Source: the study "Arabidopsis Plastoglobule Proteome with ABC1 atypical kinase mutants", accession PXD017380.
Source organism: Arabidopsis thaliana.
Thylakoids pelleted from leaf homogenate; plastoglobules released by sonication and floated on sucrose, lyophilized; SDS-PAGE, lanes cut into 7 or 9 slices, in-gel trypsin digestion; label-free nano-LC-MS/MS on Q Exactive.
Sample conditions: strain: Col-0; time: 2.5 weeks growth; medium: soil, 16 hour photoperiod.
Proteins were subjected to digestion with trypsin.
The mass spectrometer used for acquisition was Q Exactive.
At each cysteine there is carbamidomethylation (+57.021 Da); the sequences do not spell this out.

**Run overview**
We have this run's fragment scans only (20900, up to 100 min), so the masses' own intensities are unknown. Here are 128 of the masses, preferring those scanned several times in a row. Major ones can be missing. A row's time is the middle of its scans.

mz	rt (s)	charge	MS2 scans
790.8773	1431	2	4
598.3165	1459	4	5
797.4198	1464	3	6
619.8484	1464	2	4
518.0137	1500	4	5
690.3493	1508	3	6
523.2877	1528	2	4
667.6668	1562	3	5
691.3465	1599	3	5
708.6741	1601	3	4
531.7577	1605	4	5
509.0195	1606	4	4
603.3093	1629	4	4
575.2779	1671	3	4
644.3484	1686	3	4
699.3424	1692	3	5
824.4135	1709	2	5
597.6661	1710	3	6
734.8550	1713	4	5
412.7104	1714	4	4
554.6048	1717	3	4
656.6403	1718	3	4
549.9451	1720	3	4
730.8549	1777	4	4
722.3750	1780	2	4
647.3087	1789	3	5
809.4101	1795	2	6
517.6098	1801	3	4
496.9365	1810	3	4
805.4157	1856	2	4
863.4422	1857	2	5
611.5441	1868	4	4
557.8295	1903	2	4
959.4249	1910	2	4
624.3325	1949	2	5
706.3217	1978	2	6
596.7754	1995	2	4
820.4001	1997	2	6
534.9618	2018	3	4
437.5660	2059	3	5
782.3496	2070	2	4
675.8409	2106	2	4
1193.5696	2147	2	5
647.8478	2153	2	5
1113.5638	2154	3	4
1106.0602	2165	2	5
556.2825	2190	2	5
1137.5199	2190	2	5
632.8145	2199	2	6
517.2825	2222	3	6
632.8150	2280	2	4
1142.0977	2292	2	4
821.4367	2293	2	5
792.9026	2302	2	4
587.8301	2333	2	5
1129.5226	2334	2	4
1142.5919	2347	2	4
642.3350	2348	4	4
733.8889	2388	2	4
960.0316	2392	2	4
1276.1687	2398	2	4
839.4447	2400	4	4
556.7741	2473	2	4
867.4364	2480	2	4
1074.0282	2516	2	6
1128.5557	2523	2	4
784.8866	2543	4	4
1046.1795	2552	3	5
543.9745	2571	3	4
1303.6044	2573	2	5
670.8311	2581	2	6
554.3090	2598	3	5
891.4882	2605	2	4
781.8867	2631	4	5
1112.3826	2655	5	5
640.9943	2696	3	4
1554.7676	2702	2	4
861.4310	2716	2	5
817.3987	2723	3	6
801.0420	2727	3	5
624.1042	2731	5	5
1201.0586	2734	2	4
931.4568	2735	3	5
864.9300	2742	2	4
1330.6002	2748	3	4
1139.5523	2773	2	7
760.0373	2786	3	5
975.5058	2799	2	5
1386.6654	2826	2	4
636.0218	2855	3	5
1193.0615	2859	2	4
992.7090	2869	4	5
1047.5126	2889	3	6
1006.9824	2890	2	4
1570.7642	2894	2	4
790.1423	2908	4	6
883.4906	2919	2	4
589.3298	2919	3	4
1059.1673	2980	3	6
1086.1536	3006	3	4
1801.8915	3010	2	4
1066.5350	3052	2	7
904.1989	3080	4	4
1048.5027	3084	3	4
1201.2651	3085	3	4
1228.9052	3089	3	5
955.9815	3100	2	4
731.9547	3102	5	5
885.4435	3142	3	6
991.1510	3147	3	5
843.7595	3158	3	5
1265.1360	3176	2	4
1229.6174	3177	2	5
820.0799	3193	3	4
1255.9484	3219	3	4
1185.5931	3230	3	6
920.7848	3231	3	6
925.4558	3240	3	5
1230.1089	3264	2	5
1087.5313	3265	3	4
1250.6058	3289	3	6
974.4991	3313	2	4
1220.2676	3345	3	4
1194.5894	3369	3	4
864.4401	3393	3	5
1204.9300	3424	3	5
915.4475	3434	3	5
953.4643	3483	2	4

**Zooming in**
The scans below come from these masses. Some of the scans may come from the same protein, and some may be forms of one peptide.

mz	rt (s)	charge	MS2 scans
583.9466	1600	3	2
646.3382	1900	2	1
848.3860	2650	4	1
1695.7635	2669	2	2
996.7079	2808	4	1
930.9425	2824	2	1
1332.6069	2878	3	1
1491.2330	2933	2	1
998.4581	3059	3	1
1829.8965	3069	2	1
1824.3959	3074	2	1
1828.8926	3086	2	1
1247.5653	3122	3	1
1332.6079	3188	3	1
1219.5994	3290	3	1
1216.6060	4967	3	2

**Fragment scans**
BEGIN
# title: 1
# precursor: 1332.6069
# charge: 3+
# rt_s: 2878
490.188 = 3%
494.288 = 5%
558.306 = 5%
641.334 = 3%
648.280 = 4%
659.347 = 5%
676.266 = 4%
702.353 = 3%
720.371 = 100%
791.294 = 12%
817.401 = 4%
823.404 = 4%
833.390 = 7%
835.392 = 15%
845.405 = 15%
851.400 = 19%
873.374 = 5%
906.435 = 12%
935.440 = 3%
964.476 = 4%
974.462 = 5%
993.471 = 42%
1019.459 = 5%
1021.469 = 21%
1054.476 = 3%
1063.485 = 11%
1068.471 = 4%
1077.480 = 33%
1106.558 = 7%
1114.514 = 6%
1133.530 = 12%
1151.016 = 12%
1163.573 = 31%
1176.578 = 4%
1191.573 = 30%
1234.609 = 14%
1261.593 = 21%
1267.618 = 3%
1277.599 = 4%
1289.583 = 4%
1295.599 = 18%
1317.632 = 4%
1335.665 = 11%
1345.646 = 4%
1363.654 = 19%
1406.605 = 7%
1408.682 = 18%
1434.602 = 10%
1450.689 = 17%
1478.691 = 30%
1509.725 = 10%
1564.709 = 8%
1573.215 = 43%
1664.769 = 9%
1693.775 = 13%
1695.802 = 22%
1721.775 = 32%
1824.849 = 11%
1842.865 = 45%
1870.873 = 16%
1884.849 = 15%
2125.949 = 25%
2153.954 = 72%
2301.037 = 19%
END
Peptide matches:
#1 YLGPFSGEPPSYLTGEFPGDYGWDT(+27.99)AGLSADPETFAR	0.90
Source protein: a variant or close relative of Chlorophyll a-b binding protein 2, chloroplastic (LHCB1.1, P0CJ48)
Annotation:
y6: 720.37
y20: 2153.95
b17: 1842.87
y29(2+): 1573.22
y9: 993.47
y20(2+): 1077.48
y16: 1721.78
y11: 1163.57
y14: 1478.69
b16: 1695.80
y21: 2301.04
y13: 1363.65
b8: 851.40
b12: 1295.60
b13: 1408.68
y17: 1884.85
y7: 835.39
y12: 1234.61
y21(2+): 1151.02
y8: 906.44
b17-18: 1824.85
b14: 1509.73
y15: 1664.77
y29-17(2+): 1564.71
y10: 1106.56
b8-18: 833.39
b11-18: 1114.51
int PPSYLT: 659.35
b12-18: 1277.60
a8: 823.40
y13-18: 1345.65
y20-18(2+): 1068.47
y6-18: 702.35

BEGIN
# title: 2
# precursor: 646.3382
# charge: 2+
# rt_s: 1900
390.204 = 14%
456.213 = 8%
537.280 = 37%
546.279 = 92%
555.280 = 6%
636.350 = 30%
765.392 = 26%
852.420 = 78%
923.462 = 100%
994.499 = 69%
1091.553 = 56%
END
Peptide matches:
#1 LSPAASEVFGTGR	0.99
Source protein: a variant or close relative of Chlorophyll a-b binding protein 2, chloroplastic (LHCB1.1, P0CJ48)
Annotation:
y9: 923.46
y11(2+): 546.28
y8: 852.42
y10: 994.50
y11: 1091.55
y5: 537.28
y6: 636.35
y7: 765.39
int PAASE: 456.21
int PAASEV: 555.28

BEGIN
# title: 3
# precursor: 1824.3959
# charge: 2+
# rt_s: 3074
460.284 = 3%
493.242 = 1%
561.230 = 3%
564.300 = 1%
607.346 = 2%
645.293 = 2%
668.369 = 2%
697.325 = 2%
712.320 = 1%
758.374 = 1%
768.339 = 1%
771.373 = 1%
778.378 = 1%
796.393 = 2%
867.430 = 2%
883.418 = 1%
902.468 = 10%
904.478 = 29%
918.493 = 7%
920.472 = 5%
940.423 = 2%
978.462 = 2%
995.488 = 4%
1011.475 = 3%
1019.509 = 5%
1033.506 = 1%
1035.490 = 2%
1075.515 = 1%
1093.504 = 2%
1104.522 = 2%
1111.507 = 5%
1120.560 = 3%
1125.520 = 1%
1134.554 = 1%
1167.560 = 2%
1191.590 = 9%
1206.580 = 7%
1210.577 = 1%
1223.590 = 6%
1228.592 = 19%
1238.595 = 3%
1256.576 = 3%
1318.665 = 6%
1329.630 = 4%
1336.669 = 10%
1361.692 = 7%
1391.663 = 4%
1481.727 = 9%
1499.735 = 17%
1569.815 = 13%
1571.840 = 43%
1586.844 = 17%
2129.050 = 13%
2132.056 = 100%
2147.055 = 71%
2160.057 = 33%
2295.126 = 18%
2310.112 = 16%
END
Peptide matches:
#1 VAGDGPLGESEDLLYPGGSFDPLGLATDPEAFAELK	0.90
Source protein: a variant or close relative of Chlorophyll a-b binding protein 2, chloroplastic (LHCB1.1, P0CJ48)
Annotation:
y21: 2132.06
y15: 1571.84
y8: 904.48
y22: 2295.13
y11: 1191.59
y13: 1361.69
y25(2+): 1318.67
y9: 1019.51
y10: 1120.56
int PGGSFD: 561.23
y4: 460.28
b9: 796.39
y5: 607.35
int PEAFAE: 645.29
b9-18: 778.38
b10: 883.42

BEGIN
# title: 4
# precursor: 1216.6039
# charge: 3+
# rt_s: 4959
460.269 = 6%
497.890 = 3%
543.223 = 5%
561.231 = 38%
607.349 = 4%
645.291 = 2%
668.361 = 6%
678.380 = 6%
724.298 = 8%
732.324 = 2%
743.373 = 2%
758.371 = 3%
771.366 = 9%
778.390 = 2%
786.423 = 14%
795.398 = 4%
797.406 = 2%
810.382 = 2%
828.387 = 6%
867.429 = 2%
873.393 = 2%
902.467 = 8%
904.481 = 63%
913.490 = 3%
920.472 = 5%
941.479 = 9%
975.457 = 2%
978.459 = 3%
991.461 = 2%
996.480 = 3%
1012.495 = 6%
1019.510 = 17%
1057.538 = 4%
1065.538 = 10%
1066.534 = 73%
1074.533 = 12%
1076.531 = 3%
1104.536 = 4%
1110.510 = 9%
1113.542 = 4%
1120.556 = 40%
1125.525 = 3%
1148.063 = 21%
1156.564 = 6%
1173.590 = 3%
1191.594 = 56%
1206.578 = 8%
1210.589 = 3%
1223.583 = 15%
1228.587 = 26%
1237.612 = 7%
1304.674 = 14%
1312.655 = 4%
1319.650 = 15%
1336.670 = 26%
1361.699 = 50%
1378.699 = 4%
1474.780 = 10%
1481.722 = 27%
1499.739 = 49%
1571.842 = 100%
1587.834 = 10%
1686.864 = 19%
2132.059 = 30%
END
The same neutral mass as scan 3, at another charge, but 31 min later. Shared peaks include that scan's y5, y8, y9, y10, y11, y13, y15 and y21.
Peptide matches:
#1 VAGDGPLGESEDLLYPGGSFDPLGLATDPEAFAELK	0.90
Source protein: a variant or close relative of Chlorophyll a-b binding protein 2, chloroplastic (LHCB1.1, P0CJ48)
Annotation:
y15: 1571.84
y21(2+): 1066.53
y8: 904.48
y11: 1191.59
y13: 1361.70
y10: 1120.56
int PGGSFD: 561.23
y21: 2132.06
y22(2+): 1148.06
y16: 1686.86
y9: 1019.51
y15(2+): 786.42
y12: 1304.67
y14: 1474.78
y6: 678.38
y21-18(2+): 1057.54
y5: 607.35
prec-18(3+): 1210.59
y11-18: 1173.59
int PEAFAE: 645.29

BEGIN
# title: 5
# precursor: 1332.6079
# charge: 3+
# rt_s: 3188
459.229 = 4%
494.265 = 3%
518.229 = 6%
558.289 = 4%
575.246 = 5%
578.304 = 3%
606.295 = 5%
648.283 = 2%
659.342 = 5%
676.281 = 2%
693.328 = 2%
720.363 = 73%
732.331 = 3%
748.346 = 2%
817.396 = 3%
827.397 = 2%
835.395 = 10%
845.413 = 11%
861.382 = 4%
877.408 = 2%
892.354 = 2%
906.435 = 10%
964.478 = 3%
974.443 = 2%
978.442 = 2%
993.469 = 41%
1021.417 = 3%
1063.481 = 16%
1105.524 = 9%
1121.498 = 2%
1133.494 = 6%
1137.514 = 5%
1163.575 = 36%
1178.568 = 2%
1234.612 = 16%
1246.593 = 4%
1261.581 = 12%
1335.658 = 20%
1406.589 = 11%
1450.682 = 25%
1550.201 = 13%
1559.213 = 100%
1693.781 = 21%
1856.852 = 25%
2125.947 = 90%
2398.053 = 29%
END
Peptide matches:
#1 (+27.99)-YLGPFSGEPPSYLTGEFPGDYGWDTAGLSADPETFAR	0.25
#2 YLGPFS(+27.99)GEPPSYLTGEFPGDYGWDTAGLSADPETFAR	0.05
#3 none of these	0.70
Localization is not certain.
Source protein: a variant or close relative of Chlorophyll a-b binding protein 2, chloroplastic (LHCB1.1, P0CJ48), if the peptide is right
Annotation, taking the likeliest candidate:
y29(2+): 1559.21
y20: 2125.95
y9: 993.47
y11: 1163.58
y14: 1450.68
y17: 1856.85
y16: 1693.78
y13: 1335.66
y20(2+): 1063.48
y12: 1234.61
y29-18(2+): 1550.20
y7: 835.40
y8: 906.44
int PFSGE: 518.23
int PPSYLT: 659.34
b5: 606.30
b4: 459.23
b8-18: 861.38
b7-18: 732.33
b6: 693.33

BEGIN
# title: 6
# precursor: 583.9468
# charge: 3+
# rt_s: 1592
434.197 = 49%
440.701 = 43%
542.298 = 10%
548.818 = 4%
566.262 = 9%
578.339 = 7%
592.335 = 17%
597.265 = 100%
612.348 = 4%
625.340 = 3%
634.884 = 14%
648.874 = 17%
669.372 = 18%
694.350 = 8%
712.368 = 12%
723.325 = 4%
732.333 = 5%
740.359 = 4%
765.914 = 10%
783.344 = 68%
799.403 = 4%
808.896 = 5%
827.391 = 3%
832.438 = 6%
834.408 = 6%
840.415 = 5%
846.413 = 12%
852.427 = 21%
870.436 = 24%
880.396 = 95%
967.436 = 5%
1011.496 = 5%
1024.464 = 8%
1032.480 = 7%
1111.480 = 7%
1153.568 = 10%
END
Peptide matches:
#1 ASKPTGPSGSPWYGSDR	0.99
Source protein: a variant or close relative of Chlorophyll a-b binding protein 2, chloroplastic (LHCB1.1, P0CJ48)
Annotation:
y5: 597.27
y7: 880.40
y6: 783.34
y4: 434.20
y7(2+): 440.70
b10: 870.44
b10-18: 852.43
b6: 542.30
b12: 1153.57
y9: 1024.46
y10: 1111.48
y8: 967.44
y14(2+): 732.33
y14-18(2+): 723.33

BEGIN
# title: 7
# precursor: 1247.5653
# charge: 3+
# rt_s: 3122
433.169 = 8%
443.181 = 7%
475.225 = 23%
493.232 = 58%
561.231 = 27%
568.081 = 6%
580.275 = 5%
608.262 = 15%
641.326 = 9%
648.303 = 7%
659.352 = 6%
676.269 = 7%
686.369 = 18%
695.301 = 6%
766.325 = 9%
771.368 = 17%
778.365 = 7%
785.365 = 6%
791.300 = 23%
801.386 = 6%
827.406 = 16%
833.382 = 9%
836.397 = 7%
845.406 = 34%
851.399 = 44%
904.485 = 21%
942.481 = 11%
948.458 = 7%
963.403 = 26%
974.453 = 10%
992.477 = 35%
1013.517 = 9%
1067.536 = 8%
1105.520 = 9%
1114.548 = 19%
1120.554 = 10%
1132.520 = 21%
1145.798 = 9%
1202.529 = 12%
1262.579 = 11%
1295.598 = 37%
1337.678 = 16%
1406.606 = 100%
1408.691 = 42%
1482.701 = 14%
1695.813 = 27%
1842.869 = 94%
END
Relative to scan 1, the neutral mass is about 255.12 Da lighter. The peaks in common include scan 1's b8, b12, b13, b16 and b17.
Peptide matches:
#1 YLGPFSGEPPSYLTGEFPGDYGWDTAGLSADPETF	0.90
Source protein: a variant or close relative of Chlorophyll a-b binding protein 2, chloroplastic (LHCB1.1, P0CJ48)
Annotation:
b17: 1842.87
y4: 493.23
b8: 851.40
b13: 1408.69
b12: 1295.60
b16: 1695.81
y4-18: 475.23
b11: 1132.52
b11-18: 1114.55
y5: 608.26
b8-18: 833.38
y7: 766.33
b9: 948.46
int DPET: 443.18

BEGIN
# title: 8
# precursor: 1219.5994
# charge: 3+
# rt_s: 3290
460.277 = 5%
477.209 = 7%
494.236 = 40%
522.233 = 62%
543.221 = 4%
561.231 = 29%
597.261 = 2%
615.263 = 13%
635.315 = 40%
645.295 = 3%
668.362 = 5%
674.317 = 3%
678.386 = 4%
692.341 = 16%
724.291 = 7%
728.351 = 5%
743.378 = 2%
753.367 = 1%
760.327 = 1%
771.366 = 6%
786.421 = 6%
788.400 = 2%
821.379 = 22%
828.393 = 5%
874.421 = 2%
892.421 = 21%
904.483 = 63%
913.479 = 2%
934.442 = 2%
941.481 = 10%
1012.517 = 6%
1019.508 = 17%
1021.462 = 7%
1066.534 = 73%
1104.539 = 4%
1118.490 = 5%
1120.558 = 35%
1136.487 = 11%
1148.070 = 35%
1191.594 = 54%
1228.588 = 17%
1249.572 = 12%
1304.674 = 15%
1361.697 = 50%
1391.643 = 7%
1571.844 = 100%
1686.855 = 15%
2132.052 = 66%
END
Peptide matches:
#1 VPGNGPLGEAEDLLYPGGSFDPLGLATDPEAFAELK	0.90
Source protein: a variant or close relative of Chlorophyll a-b binding protein 2, chloroplastic (LHCB1.1, P0CJ48)
Annotation:
y15: 1571.84
y21(2+): 1066.53
y21: 2132.05
y8: 904.48
y11: 1191.59
y13: 1361.70
y22(2+): 1148.07
y10: 1120.56
int PGGSFD: 561.23
y9: 1019.51
y12: 1304.67
y16: 1686.86
y15(2+): 786.42
y4: 460.28
y6: 678.39

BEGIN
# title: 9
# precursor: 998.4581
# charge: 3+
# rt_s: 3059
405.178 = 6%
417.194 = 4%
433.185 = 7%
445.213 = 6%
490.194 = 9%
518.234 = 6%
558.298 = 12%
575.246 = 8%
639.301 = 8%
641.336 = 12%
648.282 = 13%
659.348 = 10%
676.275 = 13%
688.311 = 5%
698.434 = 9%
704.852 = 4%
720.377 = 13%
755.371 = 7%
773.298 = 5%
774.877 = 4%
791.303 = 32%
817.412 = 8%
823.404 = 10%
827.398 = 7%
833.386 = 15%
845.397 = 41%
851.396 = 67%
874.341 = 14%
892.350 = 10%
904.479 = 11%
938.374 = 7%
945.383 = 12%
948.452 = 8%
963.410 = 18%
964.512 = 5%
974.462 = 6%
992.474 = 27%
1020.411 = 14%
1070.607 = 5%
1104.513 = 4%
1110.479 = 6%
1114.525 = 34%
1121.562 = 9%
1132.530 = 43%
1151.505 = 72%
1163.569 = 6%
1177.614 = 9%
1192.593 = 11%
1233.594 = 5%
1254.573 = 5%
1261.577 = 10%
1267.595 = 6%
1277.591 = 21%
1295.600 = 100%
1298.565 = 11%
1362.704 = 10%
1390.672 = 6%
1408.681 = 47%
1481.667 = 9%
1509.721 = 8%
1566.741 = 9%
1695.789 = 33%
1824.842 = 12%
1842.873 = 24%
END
Compared with scan 7, this peptide measures about 747.32 Da lighter. Recurring here: that scan's b8, b9, b11, b12, b13, b16 and b17.
Peptide matches:
#1 YLGPFSGEPPSYLTGEFPGDYGWDTAGL	0.90
Source protein: a variant or close relative of Chlorophyll a-b binding protein 2, chloroplastic (LHCB1.1, P0CJ48)
Annotation:
b12: 1295.60
y11: 1151.51
b8: 851.40
b13: 1408.68
b11: 1132.53
b11-18: 1114.53
b16: 1695.79
b17: 1842.87
b12-18: 1277.59
b8-18: 833.39
int PGDYGW: 676.28
b17-18: 1824.84
y12: 1298.57
a8: 823.40
b15: 1566.74
int PGDYG: 490.19
b9: 948.45
b14: 1509.72
b13-18: 1390.67
int PPSY: 445.21
a12: 1267.60

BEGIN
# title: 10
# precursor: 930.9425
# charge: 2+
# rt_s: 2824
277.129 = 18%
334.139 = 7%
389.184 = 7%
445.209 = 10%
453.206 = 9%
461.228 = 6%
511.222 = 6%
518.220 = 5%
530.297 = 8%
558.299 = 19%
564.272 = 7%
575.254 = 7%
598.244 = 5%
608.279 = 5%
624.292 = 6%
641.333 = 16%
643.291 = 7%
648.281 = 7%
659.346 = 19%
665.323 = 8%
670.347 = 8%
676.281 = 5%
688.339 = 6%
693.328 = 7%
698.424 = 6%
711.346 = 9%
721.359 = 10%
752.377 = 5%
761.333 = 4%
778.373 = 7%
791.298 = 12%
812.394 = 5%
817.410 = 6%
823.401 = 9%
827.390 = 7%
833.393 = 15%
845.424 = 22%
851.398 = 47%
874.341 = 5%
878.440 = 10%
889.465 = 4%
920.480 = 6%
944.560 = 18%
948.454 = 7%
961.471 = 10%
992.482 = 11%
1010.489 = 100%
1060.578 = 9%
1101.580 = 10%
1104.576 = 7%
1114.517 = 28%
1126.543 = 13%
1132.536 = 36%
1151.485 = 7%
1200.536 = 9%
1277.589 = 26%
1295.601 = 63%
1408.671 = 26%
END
Against scan 9, the neutral mass is about 1132.48 Da lighter. Recurring here: scan 9's b8, b9, b11, b12 and b13.
Peptide matches:
#1 YLGPFSGEPPSYLTGEF	0.90
Source protein: a variant or close relative of Chlorophyll a-b binding protein 2, chloroplastic (LHCB1.1, P0CJ48)
Annotation:
y9: 1010.49
b12: 1295.60
b8: 851.40
b11: 1132.54
b11-18: 1114.52
b13: 1408.67
b12-18: 1277.59
int PPSYLT: 659.35
int PPSYL: 558.30
b8-18: 833.39
y9-18: 992.48
int PPSY: 445.21
a8: 823.40
y6-18: 711.35
y4: 453.21
b9: 948.45
y3-18: 334.14
int GPFS: 389.18

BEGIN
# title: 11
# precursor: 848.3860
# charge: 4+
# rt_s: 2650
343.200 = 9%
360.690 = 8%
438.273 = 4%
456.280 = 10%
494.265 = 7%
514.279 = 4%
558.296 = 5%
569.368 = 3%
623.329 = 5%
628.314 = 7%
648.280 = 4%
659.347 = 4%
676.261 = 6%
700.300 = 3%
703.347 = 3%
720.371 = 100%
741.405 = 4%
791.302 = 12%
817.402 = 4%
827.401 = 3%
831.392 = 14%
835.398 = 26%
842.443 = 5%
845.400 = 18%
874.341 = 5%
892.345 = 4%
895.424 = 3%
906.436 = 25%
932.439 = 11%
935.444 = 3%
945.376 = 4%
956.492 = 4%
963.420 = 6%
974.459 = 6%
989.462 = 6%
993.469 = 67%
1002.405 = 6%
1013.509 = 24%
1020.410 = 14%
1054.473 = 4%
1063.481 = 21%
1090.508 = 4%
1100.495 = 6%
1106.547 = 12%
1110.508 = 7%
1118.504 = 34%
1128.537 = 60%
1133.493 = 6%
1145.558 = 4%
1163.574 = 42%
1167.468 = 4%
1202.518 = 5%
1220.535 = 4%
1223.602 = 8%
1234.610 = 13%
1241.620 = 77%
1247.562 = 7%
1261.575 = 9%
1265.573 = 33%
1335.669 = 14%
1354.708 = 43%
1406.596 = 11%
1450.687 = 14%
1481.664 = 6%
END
Against scan 1, the neutral mass is about 605.28 Da lighter. Recurring here: that scan's y6, y7, y8, y9, y10, y11 and y12.
Peptide matches:
#1 SGEPPSYLTGEFPGDYGWDTAGLSADPETFAR	0.90
Source protein: a variant or close relative of Chlorophyll a-b binding protein 2, chloroplastic (LHCB1.1, P0CJ48)
Annotation:
y6: 720.37
y9: 993.47
y11: 1163.57
b11: 1118.50
b12: 1265.57
y7: 835.40
y8: 906.44
y20(2+): 1063.48
y14: 1450.69
y13: 1335.67
b8: 831.39
y12: 1234.61
y10: 1106.55
b9: 932.44
int TAGL: 343.20
y6(2+): 360.69
b12-18: 1247.56
b10: 989.46
b11-18: 1100.50
int PPSYL: 558.30
y11-18: 1145.56
a11: 1090.51
y20-18(2+): 1054.47
int PPSYLT: 659.35
y6-17: 703.35
b7-18: 700.30

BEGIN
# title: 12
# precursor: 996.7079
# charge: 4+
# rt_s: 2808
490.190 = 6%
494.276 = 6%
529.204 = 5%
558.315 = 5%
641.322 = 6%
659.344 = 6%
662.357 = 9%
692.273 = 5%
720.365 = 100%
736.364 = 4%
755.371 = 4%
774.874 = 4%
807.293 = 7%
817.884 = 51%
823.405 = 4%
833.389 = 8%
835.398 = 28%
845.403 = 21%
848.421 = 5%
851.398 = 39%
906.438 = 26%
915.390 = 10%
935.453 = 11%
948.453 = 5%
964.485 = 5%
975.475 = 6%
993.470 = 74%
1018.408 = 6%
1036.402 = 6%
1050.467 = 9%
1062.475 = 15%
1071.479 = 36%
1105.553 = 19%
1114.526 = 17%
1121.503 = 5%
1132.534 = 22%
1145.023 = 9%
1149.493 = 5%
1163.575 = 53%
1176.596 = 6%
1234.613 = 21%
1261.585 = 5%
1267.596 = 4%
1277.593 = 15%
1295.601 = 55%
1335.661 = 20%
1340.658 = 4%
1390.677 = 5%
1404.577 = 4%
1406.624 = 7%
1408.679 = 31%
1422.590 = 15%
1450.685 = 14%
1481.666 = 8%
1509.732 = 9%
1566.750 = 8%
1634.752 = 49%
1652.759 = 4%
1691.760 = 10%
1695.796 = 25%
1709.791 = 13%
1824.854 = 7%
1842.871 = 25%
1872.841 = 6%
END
Relative to scan 1, the neutral mass is about 12.00 Da lighter. The peaks in common include that scan's b16, b17, y6, y7, y8, y9, y11 and y12. Shifted by that mass, divided by the ion's charge: scan 1's y15 to 1652.76, y16 to 1709.79, y17 to 1872.84, y20(2+) to 1071.48, y21(2+) to 1145.02.
Peptide matches:
#1 YLGPFSGEPPSYLTGEFPGDYGW(+15.99)DTAGLSADPETFAR	0.75
#2 YLGPFSGEPPSYLTGEFP(+15.99)GDYGWDTAGLSADPETFAR	0.10
Localization is not certain.
Source protein: a variant or close relative of Chlorophyll a-b binding protein 2, chloroplastic (LHCB1.1, P0CJ48)
Annotation, taking the likeliest candidate:
y6: 720.37
y9: 993.47
b12: 1295.60
y11: 1163.58
y15-18(2+): 817.88
y15-18: 1634.75
b8: 851.40
y20(2+): 1071.48
b13: 1408.68
y7: 835.40
y8: 906.44
b16: 1695.80
b17: 1842.87
b11: 1132.53
y12: 1234.61
y13: 1335.66
b11-18: 1114.53
b12-18: 1277.59
y20-18(2+): 1062.48
y14: 1450.69
y16: 1709.79
y16-18: 1691.76
b14: 1509.73
y21(2+): 1145.02
b15: 1566.75
b8-18: 833.39
b17-18: 1824.85
int PPSYLT: 659.34
y4: 494.28
y17: 1872.84
b9: 948.45
int PGDYGW(+15.99): 692.27
b13-18: 1390.68
y15: 1652.76
a8: 823.41

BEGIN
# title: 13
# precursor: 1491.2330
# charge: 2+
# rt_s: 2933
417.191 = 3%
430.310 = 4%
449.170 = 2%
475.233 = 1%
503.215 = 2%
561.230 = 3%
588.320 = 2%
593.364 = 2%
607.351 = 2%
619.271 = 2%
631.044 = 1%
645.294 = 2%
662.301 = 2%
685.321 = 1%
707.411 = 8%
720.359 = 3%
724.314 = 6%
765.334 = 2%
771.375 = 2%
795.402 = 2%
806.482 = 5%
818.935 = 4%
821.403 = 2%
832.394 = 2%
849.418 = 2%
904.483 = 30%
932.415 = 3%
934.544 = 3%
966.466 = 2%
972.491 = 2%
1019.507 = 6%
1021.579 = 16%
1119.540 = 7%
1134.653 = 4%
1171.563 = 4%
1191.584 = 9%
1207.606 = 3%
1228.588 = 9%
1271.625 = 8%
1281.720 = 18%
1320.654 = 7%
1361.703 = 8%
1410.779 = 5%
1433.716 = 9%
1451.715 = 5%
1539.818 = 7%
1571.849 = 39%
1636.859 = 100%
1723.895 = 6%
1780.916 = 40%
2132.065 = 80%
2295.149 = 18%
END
Against scan 3, the neutral mass is about 666.33 Da lighter. Shared peaks include scan 3's y5, y8, y9, y11, y13, y15, y21 and y22.
Peptide matches:
#1 ESEDLLYPGGSFDPLGLATDPEAFAELK	0.90
Source protein: a variant or close relative of Chlorophyll a-b binding protein 2, chloroplastic (LHCB1.1, P0CJ48)
Annotation:
y21: 2132.07
y15: 1571.85
y8: 904.48
y22: 2295.15
y11: 1191.58
y13: 1361.70
y9: 1019.51
int PGGSFD: 561.23
y5: 607.35
int PEAFAE: 645.29

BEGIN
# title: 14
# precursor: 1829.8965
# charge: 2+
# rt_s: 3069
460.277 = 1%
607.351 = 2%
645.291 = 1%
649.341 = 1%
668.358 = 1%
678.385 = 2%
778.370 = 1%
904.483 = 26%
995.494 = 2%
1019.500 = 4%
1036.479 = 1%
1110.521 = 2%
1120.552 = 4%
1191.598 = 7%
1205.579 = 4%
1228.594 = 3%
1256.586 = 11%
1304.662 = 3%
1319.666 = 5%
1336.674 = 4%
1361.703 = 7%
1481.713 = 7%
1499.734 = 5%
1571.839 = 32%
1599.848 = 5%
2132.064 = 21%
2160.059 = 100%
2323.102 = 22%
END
Peptide matches:
#1 VPGN(+0.98)GPLGEAEDLLYPGGSFDPLGLATDPEAFAELK with an M+1 precursor	0.85
#2 none of these	0.15
Source protein: a variant or close relative of Chlorophyll a-b binding protein 2, chloroplastic (LHCB1.1, P0CJ48)
Annotation:
y15: 1571.84
y8: 904.48
y21: 2132.06
y13: 1361.70
y11: 1191.60
y10: 1120.55
y9: 1019.50
y12: 1304.66
y5: 607.35
y6: 678.39
y4: 460.28
int PEAFAE: 645.29

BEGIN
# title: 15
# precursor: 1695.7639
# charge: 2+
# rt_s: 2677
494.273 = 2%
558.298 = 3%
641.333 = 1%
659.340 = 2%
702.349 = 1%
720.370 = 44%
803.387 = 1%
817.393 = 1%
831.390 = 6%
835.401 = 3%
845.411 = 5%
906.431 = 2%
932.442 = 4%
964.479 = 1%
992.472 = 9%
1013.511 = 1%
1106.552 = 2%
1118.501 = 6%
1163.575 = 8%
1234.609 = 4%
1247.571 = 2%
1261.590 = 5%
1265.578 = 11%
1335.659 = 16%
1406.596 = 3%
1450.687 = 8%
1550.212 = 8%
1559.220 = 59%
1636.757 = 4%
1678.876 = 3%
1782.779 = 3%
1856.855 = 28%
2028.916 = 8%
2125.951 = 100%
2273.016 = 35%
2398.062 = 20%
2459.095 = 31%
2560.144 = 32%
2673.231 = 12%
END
Same neutral mass as scan 11, in a different charge state and at about the same time. Shared peaks include that scan's y6, y7, y8, y10, y11, y12, y13 and y14.
Peptide matches:
#1 SGEPPSYLTGEFPGDYGWDTAGLSADPETFAR	0.99
Source protein: a variant or close relative of Chlorophyll a-b binding protein 2, chloroplastic (LHCB1.1, P0CJ48)
Annotation:
y20: 2125.95
y29(2+): 1559.22
y6: 720.37
y21: 2273.02
y24: 2560.14
y23: 2459.10
y17: 1856.86
b23: 2398.06
y13: 1335.66
y25: 2673.23
b12: 1265.58
y14: 1450.69
y19: 2028.92
y29-18(2+): 1550.21
y11: 1163.58
b11: 1118.50
b8: 831.39
y12: 1234.61
y15: 1636.76
b9: 932.44
int PPSYL: 558.30
y7: 835.40
y4: 494.27
y8: 906.43
int PPSYLT: 659.34
b12-18: 1247.57
y10: 1106.55
y7-18: 817.39

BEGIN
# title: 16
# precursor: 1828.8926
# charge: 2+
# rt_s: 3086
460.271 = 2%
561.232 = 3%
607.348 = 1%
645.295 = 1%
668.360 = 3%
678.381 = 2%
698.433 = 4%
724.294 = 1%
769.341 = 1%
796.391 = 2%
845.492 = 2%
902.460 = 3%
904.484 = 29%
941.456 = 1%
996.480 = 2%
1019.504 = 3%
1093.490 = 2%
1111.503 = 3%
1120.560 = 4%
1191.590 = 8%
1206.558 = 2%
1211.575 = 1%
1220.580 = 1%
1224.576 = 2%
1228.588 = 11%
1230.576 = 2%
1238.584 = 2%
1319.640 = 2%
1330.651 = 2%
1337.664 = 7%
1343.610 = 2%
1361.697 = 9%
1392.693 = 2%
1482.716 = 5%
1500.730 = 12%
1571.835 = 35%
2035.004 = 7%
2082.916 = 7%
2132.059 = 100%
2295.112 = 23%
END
The same neutral mass as scan 8, at another charge, but 3 min earlier. Shared peaks include scan 8's y6, y8, y9, y10, y11, y13, y15 and y21.
Peptide matches:
#1 VPGNGPLGEAEDLLYPGGSFDPLGLATDPEAFAELK	0.90
Source protein: a variant or close relative of Chlorophyll a-b binding protein 2, chloroplastic (LHCB1.1, P0CJ48)
Annotation:
y21: 2132.06
y15: 1571.84
y8: 904.48
y22: 2295.11
y13: 1361.70
y11: 1191.59
y20: 2035.00
y10: 1120.56
int PGGSFD: 561.23
y9: 1019.50
y4: 460.27
y6: 678.38
y5: 607.35

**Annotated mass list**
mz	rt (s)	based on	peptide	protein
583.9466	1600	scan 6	ASKPTGPSGSPWYGSDR	a variant or close relative of LHCB1.1
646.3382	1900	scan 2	LSPAASEVFGTGR	a variant or close relative of LHCB1.1
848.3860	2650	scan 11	SGEPPSYLTGEFPGDYGWDTAGLSADPETFAR	a variant or close relative of LHCB1.1
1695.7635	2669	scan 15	SGEPPSYLTGEFPGDYGWDTAGLSADPETFAR	a variant or close relative of LHCB1.1
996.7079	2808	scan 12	YLGPFSGEPPSYLTGEFPGDYGW(+15.99)DTAGLSADPETFAR (site uncertain)	a variant or close relative of LHCB1.1
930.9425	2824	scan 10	YLGPFSGEPPSYLTGEF	a variant or close relative of LHCB1.1
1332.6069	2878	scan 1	YLGPFSGEPPSYLTGEFPGDYGWDT(+27.99)AGLSADPETFAR	a variant or close relative of LHCB1.1
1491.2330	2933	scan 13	ESEDLLYPGGSFDPLGLATDPEAFAELK	a variant or close relative of LHCB1.1
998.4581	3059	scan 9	YLGPFSGEPPSYLTGEFPGDYGWDTAGL	a variant or close relative of LHCB1.1
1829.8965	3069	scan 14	VPGN(+0.98)GPLGEAEDLLYPGGSFDPLGLATDPEAFAELK with an M+1 precursor	a variant or close relative of LHCB1.1
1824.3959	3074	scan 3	VAGDGPLGESEDLLYPGGSFDPLGLATDPEAFAELK	a variant or close relative of LHCB1.1
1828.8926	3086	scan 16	VPGNGPLGEAEDLLYPGGSFDPLGLATDPEAFAELK	a variant or close relative of LHCB1.1
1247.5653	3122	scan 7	YLGPFSGEPPSYLTGEFPGDYGWDTAGLSADPETF	a variant or close relative of LHCB1.1
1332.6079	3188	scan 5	(+27.99)-YLGPFSGEPPSYLTGEFPGDYGWDTAGLSADPETFAR (only a guess)	a variant or close relative of LHCB1.1, if the peptide is right
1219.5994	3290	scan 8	VPGNGPLGEAEDLLYPGGSFDPLGLATDPEAFAELK	a variant or close relative of LHCB1.1
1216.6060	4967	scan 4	VAGDGPLGESEDLLYPGGSFDPLGLATDPEAFAELK	a variant or close relative of LHCB1.1

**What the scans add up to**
- Scans 1, 2, 3, 4, 6, 7, 8, 9, 10, 11, 12, 13, 14, 15 and 16: 10 peptides of Chlorophyll a-b binding protein 2, chloroplastic (LHCB1.1, P0CJ48) or of its close relatives. Scan 5 may belong here too.